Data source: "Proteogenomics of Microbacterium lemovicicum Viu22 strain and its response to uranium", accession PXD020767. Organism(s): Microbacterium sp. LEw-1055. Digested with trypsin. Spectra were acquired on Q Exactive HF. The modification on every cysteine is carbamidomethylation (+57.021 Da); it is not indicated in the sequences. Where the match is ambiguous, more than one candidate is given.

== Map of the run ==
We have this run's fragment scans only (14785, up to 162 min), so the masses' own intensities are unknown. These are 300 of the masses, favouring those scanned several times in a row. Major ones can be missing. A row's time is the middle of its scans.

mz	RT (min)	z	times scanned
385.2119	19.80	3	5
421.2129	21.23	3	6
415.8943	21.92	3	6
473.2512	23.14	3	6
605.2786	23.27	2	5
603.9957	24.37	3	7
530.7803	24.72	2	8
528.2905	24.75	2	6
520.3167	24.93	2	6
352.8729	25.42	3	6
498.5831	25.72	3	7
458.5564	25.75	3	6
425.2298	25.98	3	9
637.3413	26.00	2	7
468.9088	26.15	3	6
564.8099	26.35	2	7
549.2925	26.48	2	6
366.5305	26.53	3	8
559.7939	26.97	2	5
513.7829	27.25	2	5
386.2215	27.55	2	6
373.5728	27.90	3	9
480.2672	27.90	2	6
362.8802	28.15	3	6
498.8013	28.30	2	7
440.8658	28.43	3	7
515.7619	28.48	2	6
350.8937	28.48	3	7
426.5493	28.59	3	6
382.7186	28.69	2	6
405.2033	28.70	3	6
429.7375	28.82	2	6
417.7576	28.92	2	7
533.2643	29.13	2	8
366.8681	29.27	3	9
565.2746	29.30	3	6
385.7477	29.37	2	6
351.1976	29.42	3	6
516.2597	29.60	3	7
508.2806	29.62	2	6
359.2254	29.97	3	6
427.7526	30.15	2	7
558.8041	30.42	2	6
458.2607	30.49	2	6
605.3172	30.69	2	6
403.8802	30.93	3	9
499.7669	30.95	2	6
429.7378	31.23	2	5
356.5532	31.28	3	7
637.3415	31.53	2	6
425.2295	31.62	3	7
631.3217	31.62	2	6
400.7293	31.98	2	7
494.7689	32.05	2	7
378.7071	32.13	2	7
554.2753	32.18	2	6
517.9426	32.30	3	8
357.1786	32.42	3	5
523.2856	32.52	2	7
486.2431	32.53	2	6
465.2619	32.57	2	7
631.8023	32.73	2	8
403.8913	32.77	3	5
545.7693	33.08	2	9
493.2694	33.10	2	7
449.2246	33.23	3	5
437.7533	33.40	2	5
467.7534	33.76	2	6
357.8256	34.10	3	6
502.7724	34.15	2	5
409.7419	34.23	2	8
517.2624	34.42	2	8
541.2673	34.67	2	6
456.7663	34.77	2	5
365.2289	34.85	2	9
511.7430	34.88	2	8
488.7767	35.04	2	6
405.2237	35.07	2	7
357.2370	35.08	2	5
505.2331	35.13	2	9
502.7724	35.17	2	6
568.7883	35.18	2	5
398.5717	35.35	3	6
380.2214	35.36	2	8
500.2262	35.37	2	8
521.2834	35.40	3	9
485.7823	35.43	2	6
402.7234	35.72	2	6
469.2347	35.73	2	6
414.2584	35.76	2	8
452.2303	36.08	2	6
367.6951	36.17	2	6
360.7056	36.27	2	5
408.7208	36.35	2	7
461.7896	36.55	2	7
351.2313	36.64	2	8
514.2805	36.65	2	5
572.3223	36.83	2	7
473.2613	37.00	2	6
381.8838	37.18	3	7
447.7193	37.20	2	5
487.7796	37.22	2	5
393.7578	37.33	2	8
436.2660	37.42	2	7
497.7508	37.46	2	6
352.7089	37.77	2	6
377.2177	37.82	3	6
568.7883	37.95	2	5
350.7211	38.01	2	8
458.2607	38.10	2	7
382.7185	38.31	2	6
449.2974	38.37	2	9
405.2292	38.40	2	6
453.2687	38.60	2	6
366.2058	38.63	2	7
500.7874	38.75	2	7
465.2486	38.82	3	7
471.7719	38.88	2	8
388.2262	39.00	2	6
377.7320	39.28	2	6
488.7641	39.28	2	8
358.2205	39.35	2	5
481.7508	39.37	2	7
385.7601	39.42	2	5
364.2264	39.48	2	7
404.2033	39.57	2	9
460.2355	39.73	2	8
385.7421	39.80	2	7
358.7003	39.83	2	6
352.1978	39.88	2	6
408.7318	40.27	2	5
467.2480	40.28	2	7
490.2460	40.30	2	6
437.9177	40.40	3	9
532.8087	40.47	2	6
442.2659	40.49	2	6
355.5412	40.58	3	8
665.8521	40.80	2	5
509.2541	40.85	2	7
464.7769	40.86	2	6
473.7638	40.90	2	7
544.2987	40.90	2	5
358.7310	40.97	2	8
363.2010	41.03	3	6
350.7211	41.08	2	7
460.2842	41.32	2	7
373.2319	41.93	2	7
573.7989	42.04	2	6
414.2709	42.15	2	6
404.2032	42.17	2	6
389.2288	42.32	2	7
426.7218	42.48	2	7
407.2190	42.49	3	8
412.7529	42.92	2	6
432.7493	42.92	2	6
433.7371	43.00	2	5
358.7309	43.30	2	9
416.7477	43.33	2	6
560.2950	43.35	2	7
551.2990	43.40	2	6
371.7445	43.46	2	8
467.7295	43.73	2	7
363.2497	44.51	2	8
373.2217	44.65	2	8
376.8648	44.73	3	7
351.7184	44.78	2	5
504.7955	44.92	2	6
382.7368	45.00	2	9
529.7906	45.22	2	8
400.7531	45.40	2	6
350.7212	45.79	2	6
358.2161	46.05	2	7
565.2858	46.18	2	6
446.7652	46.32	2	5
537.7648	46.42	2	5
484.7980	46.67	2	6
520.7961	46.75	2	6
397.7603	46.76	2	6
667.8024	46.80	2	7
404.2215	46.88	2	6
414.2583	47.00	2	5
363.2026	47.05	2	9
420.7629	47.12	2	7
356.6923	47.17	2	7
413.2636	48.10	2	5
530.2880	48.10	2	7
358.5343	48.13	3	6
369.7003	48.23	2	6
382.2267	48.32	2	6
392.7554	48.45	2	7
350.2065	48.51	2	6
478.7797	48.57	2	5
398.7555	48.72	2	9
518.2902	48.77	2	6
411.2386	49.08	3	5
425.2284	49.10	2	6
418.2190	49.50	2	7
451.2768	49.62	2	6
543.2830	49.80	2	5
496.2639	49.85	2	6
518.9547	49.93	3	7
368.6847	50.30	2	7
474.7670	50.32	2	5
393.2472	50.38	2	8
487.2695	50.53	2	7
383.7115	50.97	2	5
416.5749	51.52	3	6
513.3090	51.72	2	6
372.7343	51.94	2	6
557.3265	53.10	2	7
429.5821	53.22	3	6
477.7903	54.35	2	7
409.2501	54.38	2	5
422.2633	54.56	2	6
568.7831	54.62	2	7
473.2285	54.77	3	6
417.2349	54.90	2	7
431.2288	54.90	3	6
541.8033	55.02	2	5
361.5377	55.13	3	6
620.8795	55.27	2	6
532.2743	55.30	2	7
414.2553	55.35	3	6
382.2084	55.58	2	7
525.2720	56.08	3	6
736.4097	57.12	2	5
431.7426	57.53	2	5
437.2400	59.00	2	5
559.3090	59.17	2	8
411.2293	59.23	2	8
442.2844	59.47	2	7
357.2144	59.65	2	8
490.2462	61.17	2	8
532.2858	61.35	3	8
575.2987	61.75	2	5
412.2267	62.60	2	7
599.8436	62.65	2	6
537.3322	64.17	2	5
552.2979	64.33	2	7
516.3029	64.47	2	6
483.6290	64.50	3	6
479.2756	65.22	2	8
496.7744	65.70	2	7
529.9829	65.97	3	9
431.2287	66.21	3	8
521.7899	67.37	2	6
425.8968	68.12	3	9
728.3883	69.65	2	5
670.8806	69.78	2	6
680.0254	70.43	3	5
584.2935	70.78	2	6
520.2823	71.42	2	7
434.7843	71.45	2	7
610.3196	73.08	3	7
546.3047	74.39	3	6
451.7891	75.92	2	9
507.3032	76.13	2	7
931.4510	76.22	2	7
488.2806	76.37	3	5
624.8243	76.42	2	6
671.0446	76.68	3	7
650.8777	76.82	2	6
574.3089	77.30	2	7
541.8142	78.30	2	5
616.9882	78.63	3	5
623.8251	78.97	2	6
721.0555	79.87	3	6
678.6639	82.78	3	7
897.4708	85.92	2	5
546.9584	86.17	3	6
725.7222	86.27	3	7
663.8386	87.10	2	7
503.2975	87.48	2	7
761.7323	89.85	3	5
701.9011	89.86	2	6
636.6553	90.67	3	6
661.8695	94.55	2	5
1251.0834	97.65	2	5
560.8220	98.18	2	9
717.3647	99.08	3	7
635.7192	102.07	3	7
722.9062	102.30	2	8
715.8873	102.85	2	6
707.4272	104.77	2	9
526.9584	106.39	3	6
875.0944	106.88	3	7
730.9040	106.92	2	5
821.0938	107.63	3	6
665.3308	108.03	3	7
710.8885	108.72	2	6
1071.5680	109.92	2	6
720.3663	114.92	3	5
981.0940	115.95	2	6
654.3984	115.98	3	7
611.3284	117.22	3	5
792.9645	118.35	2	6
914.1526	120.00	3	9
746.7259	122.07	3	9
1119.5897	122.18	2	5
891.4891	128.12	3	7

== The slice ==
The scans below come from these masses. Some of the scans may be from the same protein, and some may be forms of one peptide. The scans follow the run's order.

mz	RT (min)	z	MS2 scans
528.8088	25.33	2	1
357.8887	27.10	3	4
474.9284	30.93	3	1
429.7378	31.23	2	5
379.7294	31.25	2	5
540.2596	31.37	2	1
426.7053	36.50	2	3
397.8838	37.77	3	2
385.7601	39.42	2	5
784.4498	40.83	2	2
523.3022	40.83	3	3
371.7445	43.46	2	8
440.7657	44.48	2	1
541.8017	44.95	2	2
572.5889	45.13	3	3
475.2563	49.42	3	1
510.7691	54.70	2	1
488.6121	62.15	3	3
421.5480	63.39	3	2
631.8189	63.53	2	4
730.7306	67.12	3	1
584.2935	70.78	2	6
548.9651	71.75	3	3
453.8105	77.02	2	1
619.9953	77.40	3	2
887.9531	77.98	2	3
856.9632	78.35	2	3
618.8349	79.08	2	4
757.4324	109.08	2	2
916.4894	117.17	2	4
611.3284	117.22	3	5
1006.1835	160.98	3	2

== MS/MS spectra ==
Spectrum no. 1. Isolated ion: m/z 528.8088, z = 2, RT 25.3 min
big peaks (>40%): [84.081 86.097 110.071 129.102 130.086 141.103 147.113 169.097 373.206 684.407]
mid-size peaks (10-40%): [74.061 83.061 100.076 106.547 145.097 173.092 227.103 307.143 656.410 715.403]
Putative peptide: unassigned

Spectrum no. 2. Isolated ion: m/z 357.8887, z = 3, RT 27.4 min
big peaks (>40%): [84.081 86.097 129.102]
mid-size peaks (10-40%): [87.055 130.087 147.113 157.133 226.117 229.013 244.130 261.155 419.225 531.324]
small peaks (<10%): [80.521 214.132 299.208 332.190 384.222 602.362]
Putative peptide: VKLGGVVSANK - fairly high
Peak assignments: immonium K-NH3 = 84.081, immonium L/I = 86.097, immonium N = 87.055, y1-H2O = 129.102, y1-NH3 = 130.087, y1 = 147.113, y2-NH3 = 244.130, y2 = 261.155, internal KLG = 299.208, y3 = 332.190, y4 = 419.225

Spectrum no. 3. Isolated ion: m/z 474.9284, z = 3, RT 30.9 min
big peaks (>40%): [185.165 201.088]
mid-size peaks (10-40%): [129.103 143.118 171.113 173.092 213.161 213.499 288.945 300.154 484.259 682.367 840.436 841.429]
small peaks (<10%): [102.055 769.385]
Putative peptide: LVAEVAASPTTHAR - fairly high
Peak assignments: immonium E = 102.055, internal VA-CO = 143.118, internal VA = 171.113, internal AE-CO = 173.092, a2 = 185.165, internal AE = 201.088, b2 = 213.161, y6 = 682.367, y8 = 840.436

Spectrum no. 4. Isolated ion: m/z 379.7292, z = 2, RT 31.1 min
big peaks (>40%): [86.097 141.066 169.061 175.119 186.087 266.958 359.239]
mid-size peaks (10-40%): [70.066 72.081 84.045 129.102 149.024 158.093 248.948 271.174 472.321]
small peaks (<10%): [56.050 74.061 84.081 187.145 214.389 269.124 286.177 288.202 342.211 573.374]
Putative peptide: ANTLALR - high
From: Small ribosomal subunit protein uS7 (rpsG, A0A2K2XT58, Microbacterium testaceum)
Peak assignments: immonium T = 74.061, immonium L/I = 86.097, a2 = 158.093, b2-NH3 = 169.061, y1 = 175.119, b2 = 186.087, b3-H2O = 269.124, y2-NH3 = 271.174, internal TLA = 286.177, y2 = 288.202, y3-NH3 = 342.211, y3 = 359.239, y4 = 472.321, y5 = 573.374

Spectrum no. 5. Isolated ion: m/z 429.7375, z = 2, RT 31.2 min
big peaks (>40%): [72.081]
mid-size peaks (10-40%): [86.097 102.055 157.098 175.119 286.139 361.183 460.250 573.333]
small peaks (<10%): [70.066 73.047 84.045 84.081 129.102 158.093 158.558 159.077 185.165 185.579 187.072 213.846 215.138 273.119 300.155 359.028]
Putative peptide: VGELVADR - high
Peak assignments: immonium V = 72.081, immonium E-H2O = 84.045, immonium L/I = 86.097, immonium E = 102.055, a2 = 129.102, b2 = 157.098, y1-NH3 = 158.093, internal GE-CO = 159.077, y1 = 175.119, internal GE = 187.072, y2-NH3 = 273.119, b3 = 286.139, internal GEL = 300.155, y3 = 361.183, y4 = 460.250, y5 = 573.333

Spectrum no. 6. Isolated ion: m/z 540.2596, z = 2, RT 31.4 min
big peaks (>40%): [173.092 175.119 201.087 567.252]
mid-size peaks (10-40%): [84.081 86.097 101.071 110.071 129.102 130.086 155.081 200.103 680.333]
Putative peptide: AEAQLGGYDR - fairly high
Peak assignments: immonium L/I = 86.097, immonium Q = 101.071, a2 = 173.092, y1 = 175.119, internal AQ = 200.103, b2 = 201.087, y5 = 567.252, y6 = 680.333

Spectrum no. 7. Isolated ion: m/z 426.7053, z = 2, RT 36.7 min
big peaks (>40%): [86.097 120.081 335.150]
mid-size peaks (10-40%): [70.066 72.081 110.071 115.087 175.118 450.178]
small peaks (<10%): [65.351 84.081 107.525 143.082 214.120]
Putative peptide: AAFIDCR - high
Peak assignments: immonium L/I = 86.097, a2 = 115.087, immonium F = 120.081, b2 = 143.082, y1 = 175.118, y2 = 335.150, y3 = 450.178

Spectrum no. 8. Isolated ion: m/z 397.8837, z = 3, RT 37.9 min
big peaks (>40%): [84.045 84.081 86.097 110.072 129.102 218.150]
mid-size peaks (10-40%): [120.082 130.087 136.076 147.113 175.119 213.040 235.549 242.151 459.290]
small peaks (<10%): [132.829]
Putative peptide: KFDDQVGAIAK - fairly high
From: 4-hydroxy-3-methylbut-2-en-1-yl diphosphate synthase (flavodoxin) (ispG, A0A147EXR6, Microbacterium testaceum)
Peak assignments: immonium Q-NH3 = 84.045, immonium K-NH3 = 84.081, immonium L/I = 86.097, immonium F = 120.082, y1-H2O = 129.102, y1-NH3 = 130.087, y1 = 147.113, y2 = 218.150, internal GAI = 242.151, y5 = 459.290

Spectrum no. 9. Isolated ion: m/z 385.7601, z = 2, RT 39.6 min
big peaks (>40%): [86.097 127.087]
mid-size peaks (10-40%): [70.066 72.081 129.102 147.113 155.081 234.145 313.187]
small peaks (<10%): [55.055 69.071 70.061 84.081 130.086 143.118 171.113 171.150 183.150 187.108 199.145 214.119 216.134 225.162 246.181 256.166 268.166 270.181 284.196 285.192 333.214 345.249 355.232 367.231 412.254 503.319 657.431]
Putative peptide: IGGVVVVK - fairly high; else LAVAGIVK - very low
From: Succinate--CoA ligase [ADP-forming] subunit beta (sucC, A0A2T7W0C1, Microbacterium testaceum)
Peak assignments for the leading candidate: immonium V = 72.081, immonium K-NH3 = 84.081, immonium L/I = 86.097, y1-H2O = 129.102, y1-NH3 = 130.086, a2 = 143.118, y1 = 147.113, b2 = 171.113, internal VV-CO = 171.150, internal VV = 199.145, internal GGV = 214.119, y2 = 246.181, internal GVV = 256.166, internal GGVV = 313.187, y3 = 345.249, internal GVVV = 355.232, y7 = 657.431

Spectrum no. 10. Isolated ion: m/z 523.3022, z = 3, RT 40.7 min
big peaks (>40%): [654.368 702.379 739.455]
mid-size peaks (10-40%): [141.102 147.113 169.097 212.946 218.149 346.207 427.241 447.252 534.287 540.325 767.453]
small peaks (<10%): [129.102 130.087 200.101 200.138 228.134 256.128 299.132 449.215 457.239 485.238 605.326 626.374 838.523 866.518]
Putative peptide: ARGAAINIVPASTGAAK - high
From: Glyceraldehyde-3-phosphate dehydrogenase (NS220_03895, A0A147F0M0, Microbacterium testaceum)
Peak assignments: y1-H2O = 129.102, y1-NH3 = 130.087, internal PA-CO = 141.102, y1 = 147.113, internal PA = 169.097, internal GAA = 200.101, y2-H2O = 200.138, y2 = 218.149, internal IN = 228.134, internal PAS = 256.128, y4 = 346.207, b5 = 427.241, y5 = 447.252, internal PASTGA = 485.238, y6 = 534.287, b6 = 540.325, y7 = 605.326, a7 = 626.374, b7 = 654.368, y8 = 702.379, a8 = 739.455, b8 = 767.453, a9 = 838.523, b9 = 866.518

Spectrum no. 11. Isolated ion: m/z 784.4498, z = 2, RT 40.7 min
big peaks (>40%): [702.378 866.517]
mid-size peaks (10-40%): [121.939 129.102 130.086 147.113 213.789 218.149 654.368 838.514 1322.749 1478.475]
Same neutral mass as scan 10, in a different charge state and at about the same time. The peaks in common include that scan's b7, b9, y1, y2 and y8.
Putative peptide: ARGAAINIVPASTGAAK - fairly high
From: Glyceraldehyde-3-phosphate dehydrogenase (NS220_03895, A0A147F0M0, Microbacterium testaceum)
Peak assignments: y1-H2O = 129.102, y1-NH3 = 130.086, y1 = 147.113, y2 = 218.149, b7 = 654.368, y8 = 702.378, b9 = 866.517, y15-H2O = 1322.749

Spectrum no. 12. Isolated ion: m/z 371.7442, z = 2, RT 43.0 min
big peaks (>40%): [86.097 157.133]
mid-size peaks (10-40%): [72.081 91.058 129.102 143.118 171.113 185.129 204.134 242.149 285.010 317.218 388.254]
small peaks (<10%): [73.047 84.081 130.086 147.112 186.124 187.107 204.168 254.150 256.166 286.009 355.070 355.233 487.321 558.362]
Putative peptide: ALAVALGK - high
Peak assignments: immonium V = 72.081, immonium K-NH3 = 84.081, immonium L/I = 86.097, y1-H2O = 129.102, y1-NH3 = 130.086, internal AV-CO = 143.118, y1 = 147.112, a2 = 157.133, internal AV = 171.113, b2 = 185.129, y2-H2O = 186.124, y2-NH3 = 187.107, y2 = 204.134, internal AVA = 242.149, b3 = 256.166, y3 = 317.218, b4 = 355.233, y4 = 388.254, y5 = 487.321, y6 = 558.362

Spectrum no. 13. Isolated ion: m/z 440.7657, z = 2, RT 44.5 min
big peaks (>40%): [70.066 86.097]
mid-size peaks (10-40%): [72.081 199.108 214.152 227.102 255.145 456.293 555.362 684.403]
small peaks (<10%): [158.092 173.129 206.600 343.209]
Putative peptide: VPEVLAPR - high
From: 4-hydroxy-3-methylbut-2-en-1-yl diphosphate synthase (flavodoxin) (ispG, A0A147EXR6, Microbacterium testaceum)
Peak assignments: immonium P = 70.066, immonium V = 72.081, immonium L/I = 86.097, y1-NH3 = 158.092, internal PE-CO = 199.108, internal PE = 227.102, y2-NH3 = 255.145, y3 = 343.209, y4 = 456.293, y5 = 555.362, y6 = 684.403

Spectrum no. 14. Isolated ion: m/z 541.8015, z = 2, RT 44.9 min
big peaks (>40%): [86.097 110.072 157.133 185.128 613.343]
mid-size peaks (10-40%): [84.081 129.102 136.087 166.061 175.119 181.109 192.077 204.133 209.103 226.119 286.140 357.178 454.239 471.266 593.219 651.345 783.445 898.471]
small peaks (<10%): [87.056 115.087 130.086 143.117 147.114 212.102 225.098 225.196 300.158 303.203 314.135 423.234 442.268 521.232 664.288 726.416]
Putative peptide: ALDGIAAPQAR - high
Peak assignments: immonium L/I = 86.097, a2 = 157.133, y1 = 175.119, b2 = 185.128, internal PQ = 226.119, internal LDG = 286.140, b3 = 300.158, b4 = 357.178, y4-NH3 = 454.239, y4 = 471.266, y6 = 613.343, y7 = 726.416, y8 = 783.445, y9 = 898.471

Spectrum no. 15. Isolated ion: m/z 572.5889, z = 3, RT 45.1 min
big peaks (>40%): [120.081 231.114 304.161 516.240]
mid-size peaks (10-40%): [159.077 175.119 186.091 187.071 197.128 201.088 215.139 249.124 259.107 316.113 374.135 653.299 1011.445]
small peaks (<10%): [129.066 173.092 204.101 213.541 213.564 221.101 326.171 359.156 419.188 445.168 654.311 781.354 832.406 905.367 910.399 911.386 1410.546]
Putative peptide: EFDAEITEQHPDER - high
From: Cyclase (DC432_01390, A0A2T7WX83, Microbacterium testaceum)
Peak assignments: immonium F = 120.081, internal DA-CO = 159.077, internal AE-CO = 173.092, y1 = 175.119, internal DA = 187.071, internal IT-H2O = 197.128, internal AE = 201.088, internal IT = 215.139, a2 = 249.124, b2-H2O = 259.107, y2 = 304.161, internal DAE = 316.113, internal TEQ = 359.156, b3-H2O = 374.135, y3 = 419.188, b4-H2O = 445.168, y4 = 516.240, y5 = 653.299, y6 = 781.354, y7 = 910.399, y8 = 1011.445

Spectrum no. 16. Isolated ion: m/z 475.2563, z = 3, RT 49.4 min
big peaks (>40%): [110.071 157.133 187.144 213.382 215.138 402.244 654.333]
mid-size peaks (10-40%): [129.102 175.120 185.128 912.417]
Putative peptide: LATLLEEHDGAVR - fairly high
Peak assignments: immonium H = 110.071, a2 = 157.133, y1 = 175.120, b2 = 185.128, internal TL-CO = 187.144, internal TL = 215.138, y4 = 402.244, y6 = 654.333, y8 = 912.417

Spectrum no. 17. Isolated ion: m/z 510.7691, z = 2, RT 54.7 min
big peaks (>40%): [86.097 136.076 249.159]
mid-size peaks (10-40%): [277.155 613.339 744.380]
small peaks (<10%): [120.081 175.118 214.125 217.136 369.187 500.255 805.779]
Putative peptide: YLMLNPNR - high
From: Transcriptional regulator (NS220_17450, A0A147FBV9, Microbacterium testaceum)
Peak assignments: immonium L/I = 86.097, immonium Y = 136.076, y1 = 175.118, a2 = 249.159, b2 = 277.155, y3-NH3 = 369.187, y4 = 500.255, y5 = 613.339, y6 = 744.380

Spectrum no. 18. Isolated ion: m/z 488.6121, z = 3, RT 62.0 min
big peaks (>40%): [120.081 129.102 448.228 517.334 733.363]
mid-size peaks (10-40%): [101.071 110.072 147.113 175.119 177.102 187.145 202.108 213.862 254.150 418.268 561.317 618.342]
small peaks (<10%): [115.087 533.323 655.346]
Putative peptide: RYAGLGDTIVATVK - high
From: 50S ribosomal protein L14 (rplN, A0ACD4B3V3, Microbacterium maritypicum)
Peak assignments: y1-H2O = 129.102, y1 = 147.113, y4 = 418.268, b4 = 448.228, y5 = 517.334, a5 = 533.323, b5 = 561.317, b6 = 618.342, b7 = 733.363

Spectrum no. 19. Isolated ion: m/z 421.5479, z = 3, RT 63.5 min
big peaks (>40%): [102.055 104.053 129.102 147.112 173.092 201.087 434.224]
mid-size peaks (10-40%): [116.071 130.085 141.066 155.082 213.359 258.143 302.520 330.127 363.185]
Putative peptide: AEEAIAMIASEK - fairly high
Peak assignments: immonium E = 102.055, immonium M = 104.053, y1-H2O = 129.102, y1-NH3 = 130.085, y1 = 147.112, a2 = 173.092, b2 = 201.087, y2-H2O = 258.143, b3 = 330.127, y3 = 363.185, y4 = 434.224

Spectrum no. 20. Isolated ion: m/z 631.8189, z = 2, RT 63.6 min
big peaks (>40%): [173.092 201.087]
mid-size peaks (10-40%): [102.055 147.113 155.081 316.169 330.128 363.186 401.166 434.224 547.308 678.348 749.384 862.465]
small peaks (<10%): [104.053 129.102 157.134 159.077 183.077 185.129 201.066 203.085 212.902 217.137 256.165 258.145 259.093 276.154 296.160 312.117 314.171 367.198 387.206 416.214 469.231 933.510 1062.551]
Same neutral mass as scan 19, at another charge and at about the same time. The peaks in common include that scan's b2, b3, y1, y3 and y4.
Putative peptide: AEEAIAMIASEK - high
Peak assignments: immonium E = 102.055, immonium M = 104.053, y1-H2O = 129.102, y1 = 147.113, internal AI-CO = 157.134, internal AS = 159.077, a2 = 173.092, b2-H2O = 183.077, internal AI = 185.129, b2 = 201.087, internal AM = 203.085, internal AIA = 256.165, y2-H2O = 258.145, internal EE = 259.093, y2 = 276.154, internal EAI-H2O = 296.160, b3-H2O = 312.117, internal EAI = 314.171, internal IAM = 316.169, b3 = 330.128, y3 = 363.186, internal AIAM = 387.206, b4 = 401.166, y4-H2O = 416.214, y4 = 434.224, y5 = 547.308, y6 = 678.348, y7 = 749.384, y8 = 862.465, y9 = 933.510, y10 = 1062.551

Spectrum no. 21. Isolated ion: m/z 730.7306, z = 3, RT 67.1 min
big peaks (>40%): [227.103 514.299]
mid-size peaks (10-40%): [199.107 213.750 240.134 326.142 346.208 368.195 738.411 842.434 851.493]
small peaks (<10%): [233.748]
Putative peptide: TSHITVVLATPEVADAAPAAQK - fairly high
Peak assignments: internal TP = 199.107, internal PE = 227.103, internal AAP = 240.134, b3 = 326.142, y3 = 346.208, y5 = 514.299, b7 = 738.411, y9 = 842.434, b8 = 851.493

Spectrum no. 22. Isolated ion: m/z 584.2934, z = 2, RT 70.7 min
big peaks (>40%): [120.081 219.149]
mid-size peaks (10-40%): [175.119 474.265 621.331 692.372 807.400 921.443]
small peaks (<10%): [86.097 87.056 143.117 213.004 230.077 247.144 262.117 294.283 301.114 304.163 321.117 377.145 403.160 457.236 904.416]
Putative peptide: VFNDAFGIER - high
From: Glyceraldehyde-3-phosphate dehydrogenase (NS220_03895, A0A147F0M0, Microbacterium testaceum)
Peak assignments: immonium L/I = 86.097, immonium N = 87.056, immonium F = 120.081, y1 = 175.119, a2 = 219.149, internal ND = 230.077, b2 = 247.144, internal FN = 262.117, internal NDA = 301.114, y2 = 304.163, internal FND = 377.145, y4-NH3 = 457.236, y4 = 474.265, y5 = 621.331, y6 = 692.372, y7 = 807.400, y8-NH3 = 904.416, y8 = 921.443

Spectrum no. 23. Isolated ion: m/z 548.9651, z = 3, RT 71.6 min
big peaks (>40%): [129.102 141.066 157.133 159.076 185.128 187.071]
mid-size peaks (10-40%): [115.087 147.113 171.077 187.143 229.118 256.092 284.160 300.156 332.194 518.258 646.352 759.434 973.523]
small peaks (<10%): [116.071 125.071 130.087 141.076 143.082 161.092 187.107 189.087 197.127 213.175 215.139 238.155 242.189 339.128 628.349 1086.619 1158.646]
Putative peptide: ADSTLALDVLKADGQK - high
Peak assignments: y1-H2O = 129.102, y1-NH3 = 130.087, y1 = 147.113, a2 = 159.076, b2 = 187.071, b3-H2O = 256.092, internal ALD = 300.156, y3 = 332.194, y5 = 518.258, y6-H2O = 628.349, y6 = 646.352, y7 = 759.434, y9 = 973.523, y10 = 1086.619

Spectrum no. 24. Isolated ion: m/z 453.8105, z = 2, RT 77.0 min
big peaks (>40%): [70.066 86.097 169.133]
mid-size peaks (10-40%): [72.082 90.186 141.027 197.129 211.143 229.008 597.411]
Putative peptide: LPVPLIVR - fairly high
Peak assignments: immonium P = 70.066, immonium V = 72.082, immonium L/I = 86.097, internal PV-CO = 169.133, internal PV = 197.129, b2 = 211.143, y5 = 597.411

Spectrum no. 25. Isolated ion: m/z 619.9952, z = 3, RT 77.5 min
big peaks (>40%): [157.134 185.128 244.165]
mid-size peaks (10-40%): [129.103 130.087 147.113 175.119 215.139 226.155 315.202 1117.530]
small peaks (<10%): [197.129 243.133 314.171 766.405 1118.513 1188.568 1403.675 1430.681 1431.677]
Putative peptide: ALEIAQAARFDDELAPK - fairly high
Peak assignments: y1-H2O = 129.103, y1-NH3 = 130.087, y1 = 147.113, a2 = 157.134, b2 = 185.128, internal LE-CO = 215.139, y2-H2O = 226.155, internal LE = 243.133, y2 = 244.165, b3 = 314.171, y3 = 315.202, b13 = 1430.681, b13 isotope = 1431.677

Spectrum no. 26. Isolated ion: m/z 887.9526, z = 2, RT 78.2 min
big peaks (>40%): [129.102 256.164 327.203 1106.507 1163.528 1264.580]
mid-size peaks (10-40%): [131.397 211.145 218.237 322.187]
Putative peptide: AALAALTGPQTEAEEFR - fairly high
Peak assignments: b3 = 256.164, y2 = 322.187, b4 = 327.203, y9 = 1106.507, y10 = 1163.528, y11 = 1264.580

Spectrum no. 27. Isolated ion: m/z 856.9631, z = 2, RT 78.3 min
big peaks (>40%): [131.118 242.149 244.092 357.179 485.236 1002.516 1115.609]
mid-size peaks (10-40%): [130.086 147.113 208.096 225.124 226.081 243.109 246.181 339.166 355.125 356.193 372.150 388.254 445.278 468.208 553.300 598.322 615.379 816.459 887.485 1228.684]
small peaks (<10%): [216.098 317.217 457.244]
Putative peptide: LQNEILDASNGLGAAVK - high
From: Small ribosomal subunit protein uS7 (rpsG, A0A2K2XT58, Microbacterium testaceum)
Peak assignments: y1-NH3 = 130.086, y1 = 147.113, internal NE-CO = 216.098, b2-NH3 = 225.124, internal NE-H2O = 226.081, b2 = 242.149, internal QN = 243.109, internal NE = 244.092, y2 = 246.181, y3 = 317.217, b3-NH3 = 339.166, b3 = 356.193, internal NEI = 357.179, internal QNE = 372.150, y4 = 388.254, y5 = 445.278, b4-NH3 = 468.208, b4 = 485.236, b5 = 598.322, y7 = 615.379, y9 = 816.459, y10 = 887.485, y11 = 1002.516, y12 = 1115.609, y13 = 1228.684

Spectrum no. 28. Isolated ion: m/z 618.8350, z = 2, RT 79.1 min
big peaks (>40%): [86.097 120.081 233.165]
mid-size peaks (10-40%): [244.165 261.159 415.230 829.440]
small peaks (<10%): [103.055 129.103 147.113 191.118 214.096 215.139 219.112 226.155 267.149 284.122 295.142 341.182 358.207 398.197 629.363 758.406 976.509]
Putative peptide: LFFAETIGNPK - high
From: O-succinylhomoserine sulfhydrylase (MTE01_04100, A0A4Y3QH44, Microbacterium testaceum)
Peak assignments: immonium L/I = 86.097, immonium F = 120.081, y1-H2O = 129.103, y1 = 147.113, internal FA-CO = 191.118, internal TI = 215.139, internal FA = 219.112, y2-H2O = 226.155, a2 = 233.165, y2 = 244.165, b2 = 261.159, internal FF-CO = 267.149, internal FF = 295.142, y3-NH3 = 341.182, y3 = 358.207, y4 = 415.230, y6 = 629.363, y7 = 758.406, y8 = 829.440, y9 = 976.509

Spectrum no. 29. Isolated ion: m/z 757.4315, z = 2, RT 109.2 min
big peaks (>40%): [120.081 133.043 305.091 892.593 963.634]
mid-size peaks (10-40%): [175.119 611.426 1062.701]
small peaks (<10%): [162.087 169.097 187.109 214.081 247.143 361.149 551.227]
Putative peptide: SGCFVAPAIPILLR - fairly high
Peak assignments: immonium F = 120.081, immonium C(cam) = 133.043, internal AP = 169.097, y1 = 175.119, internal FV = 247.143, b3 = 305.091, b5 = 551.227, y5 = 611.426, y8 = 892.593, y9 = 963.634, y10 = 1062.701

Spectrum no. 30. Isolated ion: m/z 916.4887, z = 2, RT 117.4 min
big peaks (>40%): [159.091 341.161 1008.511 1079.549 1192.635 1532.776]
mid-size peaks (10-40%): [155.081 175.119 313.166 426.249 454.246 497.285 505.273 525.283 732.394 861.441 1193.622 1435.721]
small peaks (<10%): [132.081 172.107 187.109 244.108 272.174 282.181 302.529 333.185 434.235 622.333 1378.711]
Putative peptide: VSIPGWIAFEQVATSAR - high
From: DNA-binding protein HU 1 (hup1, A0A147F494, Microbacterium testaceum)
Peak assignments: internal PG = 155.081, immonium W = 159.091, y1 = 175.119, b2 = 187.109, internal GW = 244.108, b3-H2O = 282.181, y3 = 333.185, internal PGW = 341.161, y4 = 434.235, internal IPGW = 454.246, y5 = 505.273, internal PGWIA = 525.283, b6-H2O = 622.333, y7 = 732.394, y8 = 861.441, y9 = 1008.511, y10 = 1079.549, y11 = 1192.635, y12 = 1378.711, y13 = 1435.721, y14 = 1532.776

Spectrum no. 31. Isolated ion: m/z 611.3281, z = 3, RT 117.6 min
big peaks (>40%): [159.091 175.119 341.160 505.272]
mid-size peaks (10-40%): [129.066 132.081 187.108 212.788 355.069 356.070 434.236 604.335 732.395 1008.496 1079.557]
Same neutral mass as scan 30, at another charge and at about the same time. The peaks in common include that scan's b2, y1, y4, y5, y7, y9 and y10.
Putative peptide: VSIPGWIAFEQVATSAR - high
From: DNA-binding protein HU 1 (hup1, A0A147F494, Microbacterium testaceum)
Peak assignments: immonium W = 159.091, y1 = 175.119, b2 = 187.108, internal PGW = 341.160, y4 = 434.236, y5 = 505.272, y6 = 604.335, y7 = 732.395, y9 = 1008.496, y10 = 1079.557

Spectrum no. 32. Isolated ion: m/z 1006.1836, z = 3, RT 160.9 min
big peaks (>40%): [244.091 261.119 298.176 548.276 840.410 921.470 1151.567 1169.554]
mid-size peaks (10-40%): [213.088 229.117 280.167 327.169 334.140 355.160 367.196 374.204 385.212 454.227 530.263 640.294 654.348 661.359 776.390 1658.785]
Putative peptide: ISPDLQGELDTISAGIIDGSIPVTSYLNQ - fairly high
Peak assignments: internal PD = 213.088, internal DL = 229.117, y2-NH3 = 244.091, y2 = 261.119, b3-H2O = 280.167, b3 = 298.176, y3 = 374.204, internal PVTS = 385.212, internal PDLQ = 454.227, internal PVTSY = 548.276, internal PDLQGE = 640.294, b6 = 654.348, internal PVTSYL = 661.359, b8 = 840.410, y8 = 921.470, b11-H2O = 1151.567

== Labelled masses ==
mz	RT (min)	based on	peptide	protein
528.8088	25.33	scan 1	unknown	-
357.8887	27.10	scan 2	VKLGGVVSANK	-
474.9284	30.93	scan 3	LVAEVAASPTTHAR	-
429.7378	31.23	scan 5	VGELVADR	-
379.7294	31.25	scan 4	ANTLALR	rpsG
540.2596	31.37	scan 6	AEAQLGGYDR	-
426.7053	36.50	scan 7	AAFIDCR	-
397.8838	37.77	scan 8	KFDDQVGAIAK	ispG
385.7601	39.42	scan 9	IGGVVVVK	sucC
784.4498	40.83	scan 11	ARGAAINIVPASTGAAK	Glyceraldehyde-3-phosphate dehydrogenase (A0A147F0M0)
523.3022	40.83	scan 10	ARGAAINIVPASTGAAK	Glyceraldehyde-3-phosphate dehydrogenase (A0A147F0M0)
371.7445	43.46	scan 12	ALAVALGK	-
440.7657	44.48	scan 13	VPEVLAPR	ispG
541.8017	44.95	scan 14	ALDGIAAPQAR	-
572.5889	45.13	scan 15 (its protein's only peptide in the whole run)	EFDAEITEQHPDER	Cyclase (A0A2T7WX83) (rests on one peptide)
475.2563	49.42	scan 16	LATLLEEHDGAVR	-
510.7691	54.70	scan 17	YLMLNPNR	Transcriptional regulator (A0A147FBV9)
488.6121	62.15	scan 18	RYAGLGDTIVATVK	rplN
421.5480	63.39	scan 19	AEEAIAMIASEK	-
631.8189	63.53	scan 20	AEEAIAMIASEK	-
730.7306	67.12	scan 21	TSHITVVLATPEVADAAPAAQK	-
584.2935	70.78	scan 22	VFNDAFGIER	Glyceraldehyde-3-phosphate dehydrogenase (A0A147F0M0)
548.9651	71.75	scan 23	ADSTLALDVLKADGQK	-
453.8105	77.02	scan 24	LPVPLIVR	-
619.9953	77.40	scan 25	ALEIAQAARFDDELAPK	-
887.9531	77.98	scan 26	AALAALTGPQTEAEEFR	-
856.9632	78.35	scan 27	LQNEILDASNGLGAAVK	rpsG
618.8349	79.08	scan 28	LFFAETIGNPK	O-succinylhomoserine sulfhydrylase (A0A4Y3QH44)
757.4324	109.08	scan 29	SGCFVAPAIPILLR	-
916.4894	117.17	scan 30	VSIPGWIAFEQVATSAR	hup1
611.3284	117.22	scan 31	VSIPGWIAFEQVATSAR	hup1
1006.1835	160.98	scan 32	ISPDLQGELDTISAGIIDGSIPVTSYLNQ	-

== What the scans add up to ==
- Scans 4 and 27: 2 peptides of Small ribosomal subunit protein uS7 (rpsG, A0A2K2XT58, Microbacterium testaceum). These scans cover residues 96-102 and 120-136 of its 156 residues.
- Scans 8 and 13: 2 peptides of 4-hydroxy-3-methylbut-2-en-1-yl diphosphate synthase (flavodoxin) (ispG, A0A147EXR6, Microbacterium testaceum). These scans cover residues 4-11 and 116-126 of its 376 residues.
- Scans 10, 11 and 22: 2 peptides of Glyceraldehyde-3-phosphate dehydrogenase (NS220_03895, A0A147F0M0, Microbacterium testaceum). These scans cover residues 164-173 and 199-215 of its 336 residues.